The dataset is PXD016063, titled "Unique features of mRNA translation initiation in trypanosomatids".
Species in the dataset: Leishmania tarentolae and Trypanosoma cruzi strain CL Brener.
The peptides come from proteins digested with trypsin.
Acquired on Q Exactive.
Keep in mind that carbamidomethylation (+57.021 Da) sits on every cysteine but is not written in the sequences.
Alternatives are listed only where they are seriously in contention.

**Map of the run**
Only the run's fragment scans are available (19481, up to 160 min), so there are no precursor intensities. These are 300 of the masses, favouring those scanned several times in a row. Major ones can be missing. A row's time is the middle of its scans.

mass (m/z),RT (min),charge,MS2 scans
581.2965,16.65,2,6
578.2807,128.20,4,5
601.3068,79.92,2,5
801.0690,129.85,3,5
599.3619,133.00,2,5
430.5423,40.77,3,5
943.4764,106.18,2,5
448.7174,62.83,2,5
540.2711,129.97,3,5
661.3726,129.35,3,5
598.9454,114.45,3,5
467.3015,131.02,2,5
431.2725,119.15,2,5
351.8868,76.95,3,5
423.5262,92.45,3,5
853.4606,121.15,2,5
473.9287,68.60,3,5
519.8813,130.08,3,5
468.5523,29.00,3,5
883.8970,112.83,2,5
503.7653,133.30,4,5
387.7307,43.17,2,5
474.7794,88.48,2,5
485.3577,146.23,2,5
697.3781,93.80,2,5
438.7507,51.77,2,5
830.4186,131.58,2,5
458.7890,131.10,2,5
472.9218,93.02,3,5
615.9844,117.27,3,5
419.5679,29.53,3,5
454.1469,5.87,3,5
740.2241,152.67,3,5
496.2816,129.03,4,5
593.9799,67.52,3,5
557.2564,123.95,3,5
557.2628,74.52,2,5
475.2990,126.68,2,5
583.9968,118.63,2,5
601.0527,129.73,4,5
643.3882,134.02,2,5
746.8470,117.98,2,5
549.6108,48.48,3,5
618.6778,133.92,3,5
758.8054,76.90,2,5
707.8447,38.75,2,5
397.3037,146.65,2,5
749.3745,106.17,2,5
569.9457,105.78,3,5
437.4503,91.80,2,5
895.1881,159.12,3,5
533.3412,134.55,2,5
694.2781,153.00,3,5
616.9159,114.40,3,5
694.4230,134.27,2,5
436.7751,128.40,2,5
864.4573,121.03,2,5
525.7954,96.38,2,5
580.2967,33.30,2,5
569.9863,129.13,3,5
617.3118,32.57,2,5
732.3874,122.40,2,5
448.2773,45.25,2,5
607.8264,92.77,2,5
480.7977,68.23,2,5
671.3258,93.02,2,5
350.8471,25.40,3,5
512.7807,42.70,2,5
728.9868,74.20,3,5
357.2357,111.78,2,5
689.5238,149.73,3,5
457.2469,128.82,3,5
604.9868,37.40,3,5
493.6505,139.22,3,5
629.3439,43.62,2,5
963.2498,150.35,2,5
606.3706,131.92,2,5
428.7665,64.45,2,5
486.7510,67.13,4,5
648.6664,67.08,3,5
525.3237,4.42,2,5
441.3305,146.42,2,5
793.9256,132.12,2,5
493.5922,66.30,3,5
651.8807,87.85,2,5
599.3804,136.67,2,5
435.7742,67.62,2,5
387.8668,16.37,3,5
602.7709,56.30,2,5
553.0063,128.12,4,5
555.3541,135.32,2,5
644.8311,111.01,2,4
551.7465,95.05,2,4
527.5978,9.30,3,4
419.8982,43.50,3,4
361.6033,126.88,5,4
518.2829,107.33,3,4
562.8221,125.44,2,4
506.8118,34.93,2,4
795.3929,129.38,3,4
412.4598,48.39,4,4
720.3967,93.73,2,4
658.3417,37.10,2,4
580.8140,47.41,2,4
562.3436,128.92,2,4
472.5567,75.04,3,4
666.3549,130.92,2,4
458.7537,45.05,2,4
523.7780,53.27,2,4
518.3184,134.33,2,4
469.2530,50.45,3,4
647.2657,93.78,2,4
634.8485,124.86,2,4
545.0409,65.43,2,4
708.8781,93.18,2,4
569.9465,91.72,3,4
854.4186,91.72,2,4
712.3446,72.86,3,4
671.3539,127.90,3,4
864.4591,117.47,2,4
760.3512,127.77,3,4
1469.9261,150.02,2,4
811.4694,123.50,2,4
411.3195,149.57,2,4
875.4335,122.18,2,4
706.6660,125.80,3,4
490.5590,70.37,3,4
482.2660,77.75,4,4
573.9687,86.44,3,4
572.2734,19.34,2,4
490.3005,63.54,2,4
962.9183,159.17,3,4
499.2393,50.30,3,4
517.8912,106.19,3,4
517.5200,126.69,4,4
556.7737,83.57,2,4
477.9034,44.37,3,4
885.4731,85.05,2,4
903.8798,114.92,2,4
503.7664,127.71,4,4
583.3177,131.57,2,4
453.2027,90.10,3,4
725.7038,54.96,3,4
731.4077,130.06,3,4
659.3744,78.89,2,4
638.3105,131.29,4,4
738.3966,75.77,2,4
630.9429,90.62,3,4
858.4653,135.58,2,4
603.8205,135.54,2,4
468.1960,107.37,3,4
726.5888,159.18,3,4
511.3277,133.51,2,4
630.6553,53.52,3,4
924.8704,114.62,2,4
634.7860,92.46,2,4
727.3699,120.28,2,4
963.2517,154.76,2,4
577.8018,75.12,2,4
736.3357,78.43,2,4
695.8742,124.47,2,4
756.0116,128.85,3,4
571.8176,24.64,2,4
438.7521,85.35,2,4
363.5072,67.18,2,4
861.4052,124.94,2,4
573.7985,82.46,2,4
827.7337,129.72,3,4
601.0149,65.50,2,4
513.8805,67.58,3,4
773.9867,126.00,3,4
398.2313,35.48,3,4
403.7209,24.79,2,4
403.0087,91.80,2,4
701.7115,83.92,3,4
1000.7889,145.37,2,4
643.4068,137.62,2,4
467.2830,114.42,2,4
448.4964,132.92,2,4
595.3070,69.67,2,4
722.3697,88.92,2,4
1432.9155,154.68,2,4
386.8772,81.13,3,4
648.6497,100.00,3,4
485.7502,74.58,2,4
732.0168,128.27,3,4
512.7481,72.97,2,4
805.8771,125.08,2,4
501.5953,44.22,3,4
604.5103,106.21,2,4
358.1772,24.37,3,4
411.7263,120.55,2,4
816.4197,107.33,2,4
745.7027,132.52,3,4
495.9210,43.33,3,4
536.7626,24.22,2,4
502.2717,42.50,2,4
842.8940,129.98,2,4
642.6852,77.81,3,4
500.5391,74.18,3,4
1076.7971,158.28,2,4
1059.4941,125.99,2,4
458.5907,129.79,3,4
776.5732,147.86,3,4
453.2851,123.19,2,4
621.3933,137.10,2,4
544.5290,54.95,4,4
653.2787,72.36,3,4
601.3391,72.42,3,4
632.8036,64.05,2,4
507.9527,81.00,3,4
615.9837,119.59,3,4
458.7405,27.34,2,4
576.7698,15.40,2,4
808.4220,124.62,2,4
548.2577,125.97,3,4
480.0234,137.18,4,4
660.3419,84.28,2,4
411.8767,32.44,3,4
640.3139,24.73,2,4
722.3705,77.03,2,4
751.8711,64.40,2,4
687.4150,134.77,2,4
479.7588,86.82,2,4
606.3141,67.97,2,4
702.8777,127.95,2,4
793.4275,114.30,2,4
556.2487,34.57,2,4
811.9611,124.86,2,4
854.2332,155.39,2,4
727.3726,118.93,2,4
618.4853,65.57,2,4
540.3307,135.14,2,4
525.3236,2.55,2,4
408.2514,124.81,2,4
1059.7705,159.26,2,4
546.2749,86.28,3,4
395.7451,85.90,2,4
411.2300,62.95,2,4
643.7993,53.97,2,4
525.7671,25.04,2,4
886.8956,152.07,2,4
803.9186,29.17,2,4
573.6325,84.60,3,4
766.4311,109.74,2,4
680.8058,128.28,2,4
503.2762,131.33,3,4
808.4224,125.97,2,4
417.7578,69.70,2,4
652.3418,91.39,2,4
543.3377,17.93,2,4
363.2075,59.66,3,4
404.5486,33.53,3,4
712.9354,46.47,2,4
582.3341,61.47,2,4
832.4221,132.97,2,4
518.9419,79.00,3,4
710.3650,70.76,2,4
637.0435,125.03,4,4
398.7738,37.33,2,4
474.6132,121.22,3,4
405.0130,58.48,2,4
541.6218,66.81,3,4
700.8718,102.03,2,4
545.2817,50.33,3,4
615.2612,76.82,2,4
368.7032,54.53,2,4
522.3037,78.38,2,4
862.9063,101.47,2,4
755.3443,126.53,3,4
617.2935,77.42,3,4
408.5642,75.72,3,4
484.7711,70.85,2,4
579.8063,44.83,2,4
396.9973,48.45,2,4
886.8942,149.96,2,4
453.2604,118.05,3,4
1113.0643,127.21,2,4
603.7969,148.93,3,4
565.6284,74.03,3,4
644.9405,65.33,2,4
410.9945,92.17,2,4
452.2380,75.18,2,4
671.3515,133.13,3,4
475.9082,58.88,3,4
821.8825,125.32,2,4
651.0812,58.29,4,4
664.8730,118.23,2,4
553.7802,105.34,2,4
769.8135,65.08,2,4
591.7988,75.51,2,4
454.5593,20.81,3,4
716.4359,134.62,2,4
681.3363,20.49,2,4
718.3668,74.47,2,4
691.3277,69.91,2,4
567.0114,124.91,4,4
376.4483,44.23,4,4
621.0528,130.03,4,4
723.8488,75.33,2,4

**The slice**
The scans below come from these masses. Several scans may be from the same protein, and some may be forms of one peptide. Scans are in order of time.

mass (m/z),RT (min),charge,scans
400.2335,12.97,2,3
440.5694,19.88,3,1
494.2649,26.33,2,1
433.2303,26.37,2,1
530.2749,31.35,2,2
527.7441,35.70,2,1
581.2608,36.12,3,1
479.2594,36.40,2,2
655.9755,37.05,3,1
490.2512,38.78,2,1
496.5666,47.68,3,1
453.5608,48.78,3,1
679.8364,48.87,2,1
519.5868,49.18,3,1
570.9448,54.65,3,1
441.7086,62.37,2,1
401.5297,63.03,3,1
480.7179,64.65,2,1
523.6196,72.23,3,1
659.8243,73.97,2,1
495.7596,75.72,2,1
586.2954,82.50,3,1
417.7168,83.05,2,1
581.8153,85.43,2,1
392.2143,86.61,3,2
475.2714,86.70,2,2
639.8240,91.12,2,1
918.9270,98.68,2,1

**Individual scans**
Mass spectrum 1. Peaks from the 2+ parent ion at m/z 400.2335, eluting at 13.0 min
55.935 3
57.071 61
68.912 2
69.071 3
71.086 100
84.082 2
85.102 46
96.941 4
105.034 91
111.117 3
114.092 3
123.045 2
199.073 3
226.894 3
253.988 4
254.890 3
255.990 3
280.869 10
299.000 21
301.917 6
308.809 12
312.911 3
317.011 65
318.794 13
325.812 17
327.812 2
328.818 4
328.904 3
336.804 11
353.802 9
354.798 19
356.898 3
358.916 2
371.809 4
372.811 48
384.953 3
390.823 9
Annotated peaks: no ion series assigned
Candidate: not identified

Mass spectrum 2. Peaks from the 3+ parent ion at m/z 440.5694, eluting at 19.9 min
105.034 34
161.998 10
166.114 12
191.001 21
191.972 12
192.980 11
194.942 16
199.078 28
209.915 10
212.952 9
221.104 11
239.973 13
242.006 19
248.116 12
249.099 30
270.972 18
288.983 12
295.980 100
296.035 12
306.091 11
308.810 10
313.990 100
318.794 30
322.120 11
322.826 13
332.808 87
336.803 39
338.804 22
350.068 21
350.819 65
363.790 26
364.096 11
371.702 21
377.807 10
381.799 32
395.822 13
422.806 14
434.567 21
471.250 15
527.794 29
Annotated peaks: 166.11 (y2++ +RR), 371.70 (y7++), 471.25 (y9++ +AQ), 527.79 (y10++ +L), 248.12 (b2-H2O+), 249.10 (b2-NH3+), 434.57 (parent-H2O+++)
Candidate: QHLAQPAGADRR
Certainty: probable, 90%

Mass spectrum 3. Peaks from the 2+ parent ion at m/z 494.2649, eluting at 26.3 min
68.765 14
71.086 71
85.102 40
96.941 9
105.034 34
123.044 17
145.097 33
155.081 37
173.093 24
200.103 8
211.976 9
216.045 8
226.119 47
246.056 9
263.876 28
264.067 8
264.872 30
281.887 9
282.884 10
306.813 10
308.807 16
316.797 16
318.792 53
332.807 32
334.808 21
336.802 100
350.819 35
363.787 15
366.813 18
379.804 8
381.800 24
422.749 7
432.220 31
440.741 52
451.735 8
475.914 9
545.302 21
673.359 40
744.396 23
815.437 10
Annotated peaks: 432.22 (y5+), 545.30 (y6+ +L), 673.36 (y8+ +GA), 744.40 (y9+ +A), 815.44 (y10+ +A), 173.09 (b2+ +AT), 155.08 (b2-H2O+), 226.12 (b3-H2O+), 145.10 (a2+), 200.10 (int(AAG))
Candidate: ATAAGALGGGNK
Certainty: probable, 90%

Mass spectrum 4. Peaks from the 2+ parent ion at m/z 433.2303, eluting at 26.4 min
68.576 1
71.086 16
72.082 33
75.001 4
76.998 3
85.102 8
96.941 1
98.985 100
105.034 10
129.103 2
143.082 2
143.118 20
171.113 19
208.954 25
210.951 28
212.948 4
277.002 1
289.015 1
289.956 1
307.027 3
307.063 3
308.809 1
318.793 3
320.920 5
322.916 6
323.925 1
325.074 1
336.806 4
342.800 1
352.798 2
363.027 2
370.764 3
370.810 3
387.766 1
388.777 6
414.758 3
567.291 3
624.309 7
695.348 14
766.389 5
Annotated peaks: 567.29 (y5+), 624.31 (y6+ +G), 695.35 (y7+ +A), 766.39 (y8+ +A), 171.11 (b2+ +VA), 143.12 (a2+), 72.08 (immonium V)
Candidate: VAAGGAYTR
Certainty: secure, 99%

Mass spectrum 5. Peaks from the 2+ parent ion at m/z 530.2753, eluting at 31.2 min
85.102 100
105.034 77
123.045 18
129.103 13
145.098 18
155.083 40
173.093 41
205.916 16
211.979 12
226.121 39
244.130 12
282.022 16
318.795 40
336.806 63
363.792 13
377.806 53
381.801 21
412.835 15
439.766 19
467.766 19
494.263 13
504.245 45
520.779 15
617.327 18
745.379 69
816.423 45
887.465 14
Annotated peaks: 504.25 (y5+), 617.33 (y6+ +L), 745.38 (y8+ +GA), 816.42 (y9+ +A), 887.47 (y10+ +A), 173.09 (b2+ +AT), 244.13 (b3+ +A), 129.10 (y1-H2O+), 155.08 (b2-H2O+), 226.12 (b3-H2O+), 145.10 (a2+)
Candidate: ATAAGALGGENK
Certainty: probable, 90%

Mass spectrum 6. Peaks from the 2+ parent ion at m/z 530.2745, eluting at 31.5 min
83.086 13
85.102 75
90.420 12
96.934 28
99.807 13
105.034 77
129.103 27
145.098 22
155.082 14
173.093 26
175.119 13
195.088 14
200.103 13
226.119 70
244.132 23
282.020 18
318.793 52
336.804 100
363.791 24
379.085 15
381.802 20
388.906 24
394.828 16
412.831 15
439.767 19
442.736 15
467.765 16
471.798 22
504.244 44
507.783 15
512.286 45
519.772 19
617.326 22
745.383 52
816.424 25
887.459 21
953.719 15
Same precursor as scan 5 and at about the same time. Recurring here: scan 5's b2+, b3+, y5+, y6+, y8+, y9+ and y10+.
Annotated peaks: 504.24 (y5+), 617.33 (y6+ +L), 745.38 (y8+ +GA), 816.42 (y9+ +A), 887.46 (y10+ +A), 173.09 (b2+ +AT), 244.13 (b3+ +A), 129.10 (y1-H2O+), 155.08 (b2-H2O+), 226.12 (b3-H2O+), 145.10 (a2+), 200.10 (int(AAG))
Candidate: ATAAGALGGENK
Certainty: probable, 90%

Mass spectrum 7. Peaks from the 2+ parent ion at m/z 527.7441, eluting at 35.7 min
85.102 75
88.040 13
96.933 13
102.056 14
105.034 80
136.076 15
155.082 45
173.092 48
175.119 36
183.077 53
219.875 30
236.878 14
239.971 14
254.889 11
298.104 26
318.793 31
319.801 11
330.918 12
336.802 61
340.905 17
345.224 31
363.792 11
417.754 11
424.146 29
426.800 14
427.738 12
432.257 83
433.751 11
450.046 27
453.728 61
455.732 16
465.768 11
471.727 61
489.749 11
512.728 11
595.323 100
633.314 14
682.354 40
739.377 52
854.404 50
Annotated peaks: 175.12 (y1+ +R), 345.22 (y3+ +AV), 432.26 (y4+ +S), 595.32 (y5+ +Y), 682.35 (y6+ +S), 739.38 (y7+ +G), 854.40 (y8+ +D), 183.08 (b2-H2O+), 298.10 (b3-H2O+), 102.06 (a1+), 173.09 (a2+), 88.04 (immonium D), 136.08 (immonium Y)
Candidate: EADGSYSAVR
Certainty: secure, 99%

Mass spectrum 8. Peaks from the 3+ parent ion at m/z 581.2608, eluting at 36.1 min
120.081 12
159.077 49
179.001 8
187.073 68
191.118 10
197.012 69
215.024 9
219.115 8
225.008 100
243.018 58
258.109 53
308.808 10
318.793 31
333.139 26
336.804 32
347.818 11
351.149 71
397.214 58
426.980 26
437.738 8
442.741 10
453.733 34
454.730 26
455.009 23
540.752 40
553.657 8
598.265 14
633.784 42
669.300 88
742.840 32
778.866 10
Annotated peaks: 397.21 (y6++), 454.73 (y7++ +D), 540.75 (y9++ +GD), 598.27 (y10++ +D), 633.78 (y11++ +A), 669.30 (y12++ +A), 742.84 (y13++ +F), 187.07 (b2+ +DA), 258.11 (b3+ +A), 159.08 (a2+), 191.12 (int(AF-CO)), 219.12 (int(AF)), 120.08 (immonium F)
Candidate: DAAFAADGDDHNNRPR
Certainty: secure, 99%

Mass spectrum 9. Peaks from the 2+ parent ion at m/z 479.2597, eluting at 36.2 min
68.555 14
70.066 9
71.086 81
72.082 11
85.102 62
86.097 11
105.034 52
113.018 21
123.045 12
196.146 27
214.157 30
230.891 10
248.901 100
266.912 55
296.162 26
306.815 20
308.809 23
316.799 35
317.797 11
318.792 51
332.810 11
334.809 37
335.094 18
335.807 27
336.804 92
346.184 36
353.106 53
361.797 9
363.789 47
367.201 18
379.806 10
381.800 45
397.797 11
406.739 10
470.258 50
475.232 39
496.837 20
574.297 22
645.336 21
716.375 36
Annotated peaks: 346.18 (y4+), 475.23 (y5+ +E), 574.30 (y6+ +V), 645.34 (y7+ +A), 716.38 (y8+ +A), 296.16 (b3-NH3+), 367.20 (b4-NH3+), 214.16 (a2+), 470.26 (parent-H2O++), 72.08 (immonium V), 86.10 (immonium L/I)
Candidate: QLAAVEGGGR
Certainty: secure, 99%

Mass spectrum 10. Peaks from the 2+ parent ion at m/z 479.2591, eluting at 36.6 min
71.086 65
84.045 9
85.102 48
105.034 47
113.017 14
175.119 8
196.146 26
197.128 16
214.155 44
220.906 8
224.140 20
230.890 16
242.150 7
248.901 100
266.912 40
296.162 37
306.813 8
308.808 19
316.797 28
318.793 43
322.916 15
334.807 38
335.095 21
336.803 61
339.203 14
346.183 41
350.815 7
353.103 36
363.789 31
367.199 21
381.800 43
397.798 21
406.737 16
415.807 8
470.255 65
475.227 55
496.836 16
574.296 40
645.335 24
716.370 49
The same precursor as scan 9 and at about the same time. Shared peaks include scan 9's y4+, y5+, y6+, y7+ and y8+.
Annotated peaks: 175.12 (y1+ +R), 346.18 (y4+ +GGG), 475.23 (y5+ +E), 574.30 (y6+ +V), 645.34 (y7+ +A), 716.37 (y8+ +A), 242.15 (b2+ +QL), 224.14 (b2-H2O+), 296.16 (b3-NH3+), 367.20 (b4-NH3+), 214.16 (a2+), 470.26 (parent-H2O++), 84.05 (immonium E-H2O)
Candidate: QLAAVEGGGR
Certainty: secure, 99%

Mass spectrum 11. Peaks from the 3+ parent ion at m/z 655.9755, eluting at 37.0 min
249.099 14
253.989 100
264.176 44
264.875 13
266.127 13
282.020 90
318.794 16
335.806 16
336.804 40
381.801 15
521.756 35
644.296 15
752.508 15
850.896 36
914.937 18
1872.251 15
Annotated peaks: 264.18 (y4++), 521.76 (y9++), 850.90 (y16++), 914.94 (y17++ +Q), 266.13 (b2+ +HQ), 249.10 (b2-NH3+)
Candidate: HQNSSVVGDGNNDDVPRR
Certainty: uncertain, 60%

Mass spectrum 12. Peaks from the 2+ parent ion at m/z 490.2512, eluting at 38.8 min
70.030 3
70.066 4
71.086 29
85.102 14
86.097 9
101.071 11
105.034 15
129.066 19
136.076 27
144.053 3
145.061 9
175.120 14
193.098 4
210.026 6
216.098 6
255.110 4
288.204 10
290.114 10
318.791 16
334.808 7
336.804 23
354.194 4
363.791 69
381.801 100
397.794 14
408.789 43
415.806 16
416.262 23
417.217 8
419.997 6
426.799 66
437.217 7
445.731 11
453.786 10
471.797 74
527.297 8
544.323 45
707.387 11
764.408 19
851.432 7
Annotated peaks: 175.12 (y1+ +R), 288.20 (y2+ +L), 416.26 (y3+ +Q), 544.32 (y4+ +Q), 707.39 (y5+ +Y), 354.19 (y5++), 764.41 (y6+ +G), 851.43 (y7+ +S), 129.07 (b2+ +AG), 216.10 (b3+ +S), 527.30 (y4-NH3+), 417.22 (y7-H2O++), 445.73 (y8-H2O++), 255.11 (b4-H2O+), 101.07 (a2+), 86.10 (immonium L/I), 136.08 (immonium Y)
Candidate: AGSGYQQLR
Certainty: secure, 99%

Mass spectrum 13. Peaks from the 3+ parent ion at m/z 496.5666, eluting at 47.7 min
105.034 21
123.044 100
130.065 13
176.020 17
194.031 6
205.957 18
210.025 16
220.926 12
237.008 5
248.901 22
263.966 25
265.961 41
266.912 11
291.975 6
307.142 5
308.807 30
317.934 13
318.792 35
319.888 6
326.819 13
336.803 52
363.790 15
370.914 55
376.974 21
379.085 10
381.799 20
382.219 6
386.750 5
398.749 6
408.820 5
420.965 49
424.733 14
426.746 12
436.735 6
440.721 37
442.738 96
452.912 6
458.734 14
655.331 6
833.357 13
Annotated peaks: 307.14 (y2+ +CK), 833.36 (y6+), 382.22 (b3+ +RPQ), 655.33 (b5+ +WS)
Candidate: RPQWSPYEHCK
Certainty: probable, 90%

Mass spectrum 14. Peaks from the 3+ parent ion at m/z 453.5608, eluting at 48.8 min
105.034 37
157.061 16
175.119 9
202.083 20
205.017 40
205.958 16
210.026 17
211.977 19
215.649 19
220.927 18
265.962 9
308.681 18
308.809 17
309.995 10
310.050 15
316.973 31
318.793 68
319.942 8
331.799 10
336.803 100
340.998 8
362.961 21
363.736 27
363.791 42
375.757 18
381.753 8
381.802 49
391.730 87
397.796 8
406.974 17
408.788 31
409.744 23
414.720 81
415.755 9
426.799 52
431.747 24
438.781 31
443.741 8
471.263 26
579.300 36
Annotated peaks: 175.12 (y1+ +R), 215.65 (y3++ +VR), 308.68 (y5++ +AD), 414.72 (y7++ +PD), 471.26 (y8++ +I), 579.30 (y10++ +SE), 202.08 (b2+ +SN)
Candidate: SNSEIPDADVRR
Certainty: secure, 99%

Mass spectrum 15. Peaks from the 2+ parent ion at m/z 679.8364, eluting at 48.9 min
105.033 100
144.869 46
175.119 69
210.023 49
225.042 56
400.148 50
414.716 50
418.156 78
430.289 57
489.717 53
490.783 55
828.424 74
Annotated peaks: 175.12 (y1+ +R), 430.29 (y3+ +VR), 828.42 (y7+), 414.72 (y7++), 418.16 (b4+), 400.15 (b4-H2O+)
Candidate: SNSEIPDADVRR
Certainty: probable, 90%

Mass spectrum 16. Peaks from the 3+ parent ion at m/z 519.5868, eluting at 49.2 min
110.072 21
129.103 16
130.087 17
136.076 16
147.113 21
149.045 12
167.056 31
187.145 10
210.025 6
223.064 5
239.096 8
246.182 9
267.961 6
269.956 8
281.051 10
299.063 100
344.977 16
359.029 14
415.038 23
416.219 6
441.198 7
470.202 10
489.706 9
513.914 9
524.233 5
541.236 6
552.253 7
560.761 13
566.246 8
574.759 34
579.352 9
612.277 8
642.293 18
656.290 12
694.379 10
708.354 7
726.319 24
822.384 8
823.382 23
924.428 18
Annotated peaks: 147.11 (y1+ +K), 246.18 (y2+ +V), 694.38 (y6+), 574.76 (b10++), 656.29 (b11++ +Y), 129.10 (y1-H2O+), 130.09 (y1-NH3+), 566.25 (b10-NH3++), 513.91 (parent-NH3+++), 110.07 (immonium H), 136.08 (immonium Y)
Candidate: HHM[Oxidation]PSEKGDLYVK
Certainty: uncertain, 40%

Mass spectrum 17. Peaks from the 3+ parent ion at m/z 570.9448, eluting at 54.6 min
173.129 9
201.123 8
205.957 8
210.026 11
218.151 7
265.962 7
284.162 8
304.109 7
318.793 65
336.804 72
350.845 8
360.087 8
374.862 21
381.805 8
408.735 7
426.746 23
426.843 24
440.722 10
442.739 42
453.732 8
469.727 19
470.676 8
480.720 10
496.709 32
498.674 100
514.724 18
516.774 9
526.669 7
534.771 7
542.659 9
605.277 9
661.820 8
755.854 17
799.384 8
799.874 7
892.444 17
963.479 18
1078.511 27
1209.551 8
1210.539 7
Annotated peaks: 218.15 (y2+ +AK), 892.44 (y8+), 963.48 (y9+ +A), 1078.51 (y10+ +D), 1209.55 (y11+ +M), 605.28 (y11++), 661.82 (y12++ +L), 755.85 (y14++ +ST), 799.38 (y15++ +S), 201.12 (b2+ +LS), 173.13 (a2+)
Candidate: LSSTLMDASDSKQEAK
Certainty: secure, 99%

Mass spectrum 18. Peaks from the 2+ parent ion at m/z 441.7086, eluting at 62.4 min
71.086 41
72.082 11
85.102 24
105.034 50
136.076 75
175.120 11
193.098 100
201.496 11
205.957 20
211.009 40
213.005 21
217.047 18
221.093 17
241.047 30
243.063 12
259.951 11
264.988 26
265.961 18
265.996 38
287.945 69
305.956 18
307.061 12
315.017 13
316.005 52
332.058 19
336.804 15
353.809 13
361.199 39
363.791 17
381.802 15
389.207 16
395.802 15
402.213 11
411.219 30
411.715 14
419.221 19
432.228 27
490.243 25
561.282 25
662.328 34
Annotated peaks: 175.12 (y1+ +R), 361.20 (y2+ +W), 490.24 (y3+ +E), 561.28 (y4+ +A), 662.33 (y5+ +T), 221.09 (b2+ +GY), 193.10 (a2+), 136.08 (immonium Y)
Candidate: GYTAEWR
Certainty: secure, 98%

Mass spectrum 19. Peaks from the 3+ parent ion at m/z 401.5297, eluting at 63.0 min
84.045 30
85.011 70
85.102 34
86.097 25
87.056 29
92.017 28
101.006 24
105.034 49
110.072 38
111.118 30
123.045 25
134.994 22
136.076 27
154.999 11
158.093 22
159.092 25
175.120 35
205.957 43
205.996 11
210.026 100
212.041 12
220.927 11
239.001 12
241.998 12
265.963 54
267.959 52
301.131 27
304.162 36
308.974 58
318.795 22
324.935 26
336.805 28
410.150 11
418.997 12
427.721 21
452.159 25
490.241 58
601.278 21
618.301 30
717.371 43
Annotated peaks: 175.12 (y1+ +R), 304.16 (y2+ +E), 490.24 (y3+ +W), 618.30 (y4+ +Q), 717.37 (y5+ +V), 427.72 (y6++ +H), 601.28 (y4-NH3+), 87.06 (a1+), 158.09 (a2+), 84.05 (immonium E-H2O), 110.07 (immonium H), 136.08 (immonium Y), 159.09 (immonium W)
Candidate: NAYHVQWER
Certainty: secure, 99%

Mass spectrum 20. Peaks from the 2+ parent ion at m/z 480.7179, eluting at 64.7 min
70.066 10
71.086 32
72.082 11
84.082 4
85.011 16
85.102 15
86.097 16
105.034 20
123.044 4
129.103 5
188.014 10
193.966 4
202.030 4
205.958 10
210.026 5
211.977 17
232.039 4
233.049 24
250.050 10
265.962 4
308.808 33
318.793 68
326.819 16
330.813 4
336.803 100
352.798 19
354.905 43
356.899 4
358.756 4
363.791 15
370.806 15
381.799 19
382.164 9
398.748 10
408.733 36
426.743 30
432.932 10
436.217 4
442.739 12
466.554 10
Annotated peaks: no ion series assigned
Candidate: no confident match

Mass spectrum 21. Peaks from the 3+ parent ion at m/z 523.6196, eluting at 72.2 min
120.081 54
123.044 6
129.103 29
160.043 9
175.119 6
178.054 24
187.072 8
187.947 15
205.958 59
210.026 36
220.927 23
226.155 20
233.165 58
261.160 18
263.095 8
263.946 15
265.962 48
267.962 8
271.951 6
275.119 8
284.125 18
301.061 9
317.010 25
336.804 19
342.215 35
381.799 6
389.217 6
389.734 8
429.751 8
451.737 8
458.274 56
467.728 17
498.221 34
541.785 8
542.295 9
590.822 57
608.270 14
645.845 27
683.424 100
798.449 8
Annotated peaks: 175.12 (y1+ +R), 458.27 (y4+ +PVS), 683.42 (y6+ +PK), 342.22 (y6++), 798.45 (y7+ +D), 542.30 (y10++ +GEV), 590.82 (y11++ +P), 261.16 (b2+ +FL), 389.22 (b3+ +Q), 645.85 (b12-NH3++), 233.17 (a2+), 187.07 (int(GE)), 226.16 (int(PK)), 284.13 (int(PGE)), 498.22 (int(PGEVD)), 120.08 (immonium F)
Candidate: FLQPGEVDPKPVSR
Certainty: secure, 99%

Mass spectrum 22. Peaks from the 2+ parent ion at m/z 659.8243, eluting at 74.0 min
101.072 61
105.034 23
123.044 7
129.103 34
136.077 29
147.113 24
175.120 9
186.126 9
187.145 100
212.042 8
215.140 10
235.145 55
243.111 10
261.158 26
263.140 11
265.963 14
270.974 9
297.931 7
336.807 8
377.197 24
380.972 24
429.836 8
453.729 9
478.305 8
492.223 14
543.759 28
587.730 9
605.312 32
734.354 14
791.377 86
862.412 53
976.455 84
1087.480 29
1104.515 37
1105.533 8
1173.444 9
Annotated peaks: 175.12 (y1+ +R), 377.20 (y3+ +MA), 492.22 (y4+ +D), 605.31 (y5+ +L), 734.35 (y6+ +E), 791.38 (y7+ +G), 862.41 (y8+ +A), 976.46 (y9+ +N), 1104.52 (y10+ +Q), 215.14 (b2+ +TL), 1087.48 (y10-NH3+), 543.76 (y10-H2O++), 187.15 (a2+), 243.11 (int(QN)), 101.07 (immonium Q)
Candidate: TLQNAGELDMAR
Certainty: secure, 99%

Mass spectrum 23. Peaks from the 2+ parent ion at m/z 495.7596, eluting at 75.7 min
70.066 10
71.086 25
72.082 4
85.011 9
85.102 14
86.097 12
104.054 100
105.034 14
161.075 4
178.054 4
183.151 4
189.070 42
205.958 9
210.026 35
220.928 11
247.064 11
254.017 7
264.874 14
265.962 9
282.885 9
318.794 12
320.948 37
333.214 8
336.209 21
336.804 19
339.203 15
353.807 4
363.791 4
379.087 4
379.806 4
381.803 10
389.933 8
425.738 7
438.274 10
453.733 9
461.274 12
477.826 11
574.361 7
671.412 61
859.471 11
Annotated peaks: 333.21 (y3+ +VSK), 461.27 (y4+ +Q), 574.36 (y5+ +I), 671.41 (y6+ +P), 336.21 (y6++), 859.47 (y8+ +GM), 189.07 (b2+ +MG), 161.08 (a2+), 339.20 (int(PIQ)), 438.27 (int(PIQV)), 70.07 (immonium P), 72.08 (immonium V), 86.10 (immonium L/I), 104.05 (immonium M)
Candidate: MGMPIQVSK
Certainty: secure, 99%

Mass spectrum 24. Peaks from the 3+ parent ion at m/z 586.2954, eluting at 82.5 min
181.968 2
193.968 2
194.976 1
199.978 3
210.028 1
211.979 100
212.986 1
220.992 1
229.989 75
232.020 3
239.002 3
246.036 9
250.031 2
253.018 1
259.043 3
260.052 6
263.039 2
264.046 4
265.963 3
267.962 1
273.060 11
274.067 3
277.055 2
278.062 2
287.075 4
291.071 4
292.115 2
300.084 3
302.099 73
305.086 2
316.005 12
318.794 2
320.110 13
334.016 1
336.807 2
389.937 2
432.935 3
Annotated peaks: no ion series assigned
Candidate: no confident match

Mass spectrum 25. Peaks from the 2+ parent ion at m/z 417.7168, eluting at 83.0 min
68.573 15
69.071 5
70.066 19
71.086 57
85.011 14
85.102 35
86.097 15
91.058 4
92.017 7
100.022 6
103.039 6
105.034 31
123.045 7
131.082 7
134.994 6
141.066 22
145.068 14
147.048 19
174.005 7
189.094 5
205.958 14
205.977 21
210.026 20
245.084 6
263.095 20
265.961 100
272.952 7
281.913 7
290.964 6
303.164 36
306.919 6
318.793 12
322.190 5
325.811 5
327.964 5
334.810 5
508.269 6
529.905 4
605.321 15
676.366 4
Annotated peaks: 322.19 (y2+ +FR), 508.27 (y3+ +W), 605.32 (y4+ +P), 303.16 (y4++), 676.37 (y5+ +A), 141.07 (b2-H2O+), 131.08 (a2+), 70.07 (immonium P)
Candidate: GTAPWFR
Certainty: secure, 98%

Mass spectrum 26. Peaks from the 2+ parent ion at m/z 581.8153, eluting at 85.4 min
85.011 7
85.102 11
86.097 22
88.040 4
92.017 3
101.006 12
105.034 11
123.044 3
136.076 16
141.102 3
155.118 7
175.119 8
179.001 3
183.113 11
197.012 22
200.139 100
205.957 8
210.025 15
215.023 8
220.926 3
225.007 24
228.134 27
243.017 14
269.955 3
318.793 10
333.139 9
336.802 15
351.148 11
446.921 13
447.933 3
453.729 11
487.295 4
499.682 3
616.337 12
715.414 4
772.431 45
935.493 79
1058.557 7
Annotated peaks: 175.12 (y1+ +R), 487.30 (y4+ +NVV), 616.34 (y5+ +E), 715.41 (y6+ +V), 772.43 (y7+ +G), 935.49 (y8+ +Y), 228.13 (b2+ +NI), 200.14 (a2+), 86.10 (immonium L/I), 136.08 (immonium Y)
Candidate: NIYGVENVVR
Certainty: secure, 99%

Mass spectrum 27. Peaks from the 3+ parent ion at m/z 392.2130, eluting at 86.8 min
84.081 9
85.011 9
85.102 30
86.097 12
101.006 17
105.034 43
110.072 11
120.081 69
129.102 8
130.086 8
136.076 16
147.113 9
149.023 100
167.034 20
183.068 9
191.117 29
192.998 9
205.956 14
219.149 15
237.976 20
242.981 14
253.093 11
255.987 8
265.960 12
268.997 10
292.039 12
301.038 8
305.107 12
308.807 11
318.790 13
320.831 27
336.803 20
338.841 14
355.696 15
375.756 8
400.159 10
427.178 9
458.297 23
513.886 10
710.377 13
Annotated peaks: 147.11 (y1+ +K), 458.30 (y4+ +PTL), 710.38 (y6+ +HD), 355.70 (y6++), 129.10 (y1-H2O+), 130.09 (y1-NH3+), 191.12 (a2+), 400.16 (int(FHD)), 84.08 (immonium K-NH3), 86.10 (immonium L/I), 110.07 (immonium H), 120.08 (immonium F)
Candidate: AFVFHDPTLK
Certainty: probable, 90%

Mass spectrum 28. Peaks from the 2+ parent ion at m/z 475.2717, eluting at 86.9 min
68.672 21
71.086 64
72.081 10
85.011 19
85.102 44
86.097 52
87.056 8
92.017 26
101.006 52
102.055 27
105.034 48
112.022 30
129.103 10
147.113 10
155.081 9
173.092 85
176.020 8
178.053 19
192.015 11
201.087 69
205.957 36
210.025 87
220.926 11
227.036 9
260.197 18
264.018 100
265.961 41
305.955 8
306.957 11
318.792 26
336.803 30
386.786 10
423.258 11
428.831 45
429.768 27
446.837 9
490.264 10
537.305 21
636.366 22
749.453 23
Annotated peaks: 147.11 (y1+ +K), 260.20 (y2+ +L), 423.26 (y3+ +Y), 537.31 (y4+ +N), 636.37 (y5+ +V), 749.45 (y6+ +L), 201.09 (b2+ +AE), 129.10 (y1-H2O+), 173.09 (a2+), 490.26 (int(LVNY)), 72.08 (immonium V), 86.10 (immonium L/I), 87.06 (immonium N), 102.06 (immonium E)
Candidate: AELVNYLK
Certainty: secure, 99%

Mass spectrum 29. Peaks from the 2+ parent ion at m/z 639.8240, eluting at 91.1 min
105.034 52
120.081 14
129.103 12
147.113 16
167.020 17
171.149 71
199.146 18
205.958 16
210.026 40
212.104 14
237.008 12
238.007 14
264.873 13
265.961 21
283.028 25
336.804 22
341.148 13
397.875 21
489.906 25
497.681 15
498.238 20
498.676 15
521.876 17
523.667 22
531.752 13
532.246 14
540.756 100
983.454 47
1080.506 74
Annotated peaks: 147.11 (y1+ +K), 498.24 (y4+ +GMY), 983.45 (y8+), 1080.51 (y9+ +P), 540.76 (y9++), 199.15 (b2+ +VV), 129.10 (y1-H2O+), 531.75 (y9-H2O++), 532.25 (y9-NH3++), 171.15 (a2+), 212.10 (int(PN)), 341.15 (int(PNE))
Candidate: VVPNELEGMYK
Certainty: probable, 90%

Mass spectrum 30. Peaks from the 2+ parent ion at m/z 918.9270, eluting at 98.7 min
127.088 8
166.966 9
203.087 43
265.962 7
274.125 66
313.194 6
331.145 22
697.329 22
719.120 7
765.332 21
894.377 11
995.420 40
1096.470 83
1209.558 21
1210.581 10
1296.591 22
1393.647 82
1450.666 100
Annotated peaks: 765.33 (y6+), 894.38 (y7+ +E), 995.42 (y8+ +T), 1096.47 (y9+ +T), 1209.56 (y10+ +L), 1296.59 (y11+ +S), 1393.65 (y12+ +P), 697.33 (y12++), 1450.67 (y13+ +G), 203.09 (b2+ +AM), 274.13 (b3+ +A)
Candidate: AMALGPSLTTEDEMQSR
Certainty: secure, 99%

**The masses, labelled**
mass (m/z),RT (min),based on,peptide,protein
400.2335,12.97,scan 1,unlabelled,-
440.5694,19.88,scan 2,QHLAQPAGADRR,Uncharacterized protein (Q4DFE8)
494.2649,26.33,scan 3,ATAAGALGGGNK,a variant or close relative of Uncharacterized protein (Q4DFE8)
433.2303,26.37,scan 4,VAAGGAYTR,Uncharacterized protein (Q4DFE8)
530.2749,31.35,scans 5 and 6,ATAAGALGGENK,Uncharacterized protein (Q4DFE8)
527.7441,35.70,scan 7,EADGSYSAVR,"60S ribosomal protein L5, putative (Q4CU61)"
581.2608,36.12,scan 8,DAAFAADGDDHNNRPR,Uncharacterized protein (Q4DFE8)
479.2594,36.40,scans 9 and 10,QLAAVEGGGR,Uncharacterized protein (Q4DFE8)
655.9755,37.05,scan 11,HQNSSVVGDGNNDDVPRR (uncertain),"Uncharacterized protein (Q4DFE8), if the peptide is right"
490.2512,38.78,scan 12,AGSGYQQLR,Mitochondrial RNA binding protein 1 (A0A2V2WP55)
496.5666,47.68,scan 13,RPQWSPYEHCK,Mitochondrial RNA binding protein 1 (A0A2V2WP55)
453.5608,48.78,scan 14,SNSEIPDADVRR,Uncharacterized protein (Q4DFE8)
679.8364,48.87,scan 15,SNSEIPDADVRR,Uncharacterized protein (Q4DFE8)
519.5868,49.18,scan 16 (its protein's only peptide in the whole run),HHM[Oxidation]PSEKGDLYVK (only a guess),"Chaperone DnaJ protein, putative (Q4DD34), if the peptide is right (rests on one peptide)"
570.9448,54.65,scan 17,LSSTLMDASDSKQEAK,Uncharacterized protein (Q4DFE8)
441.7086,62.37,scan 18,GYTAEWR,Mitochondrial RNA binding protein 1 (A0A2V2WP55)
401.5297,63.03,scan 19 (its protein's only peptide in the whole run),NAYHVQWER,Ribosomal protein L37 (Q4DXW6) (rests on one peptide)
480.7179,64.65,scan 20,unlabelled,-
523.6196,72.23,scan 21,FLQPGEVDPKPVSR,Mitochondrial RNA binding protein 1 (A0A2V2WP55)
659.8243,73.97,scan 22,TLQNAGELDMAR,Mitochondrial RNA binding protein 1 (A0A2V2WP55)
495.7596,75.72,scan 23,MGMPIQVSK,Mitochondrial RNA binding protein 1 (A0A2V2WP55)
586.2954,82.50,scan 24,unlabelled,-
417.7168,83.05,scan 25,GTAPWFR,Mitochondrial RNA binding protein 1 (A0A2V2WP55)
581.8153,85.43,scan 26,NIYGVENVVR,Ribosomal protein L23 (Q4E4M1)
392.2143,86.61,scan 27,AFVFHDPTLK,Mitochondrial RNA binding protein 1 (A0A2V2WP55)
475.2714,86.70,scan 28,AELVNYLK,Ribosomal protein L23 (Q4E4M1)
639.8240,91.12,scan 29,VVPNELEGMYK,"60S ribosomal protein L5, putative (Q4CU61)"
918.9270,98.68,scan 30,AMALGPSLTTEDEMQSR,Mitochondrial RNA binding protein 1 (A0A2V2WP55)

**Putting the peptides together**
- Scans 2, 3, 4, 5, 6, 8, 9, 10, 14, 15 and 17: 8 peptides of Uncharacterized protein (Tc00.1047053506519.120, Q4DFE8, Trypanosoma cruzi) or of its close relatives. Scan 11 may belong here too.
- Scans 7 and 29: 2 peptides of 60S ribosomal protein L5, putative (Tc00.1047053509671.80, Q4CU61, Trypanosoma cruzi). These scans cover residues 124-133 and 240-250 of its 309 residues.
- Scans 12, 13, 18, 21, 22, 23, 25, 27 and 30: 9 peptides of Mitochondrial RNA binding protein 1 (C3747_69g186, A0A2V2WP55, Trypanosoma cruzi). These scans cover residues 17-26, 30-38, 40-48, 98-104, 183-194, 241-254, 340-350, 365-381 and 733-739 of its 810 residues.
- Scans 26 and 28: 2 peptides of Ribosomal protein L23 (Tc00.1047053506925.280, Q4E4M1, Trypanosoma cruzi). These scans cover residues 236-253 of its 312 residues.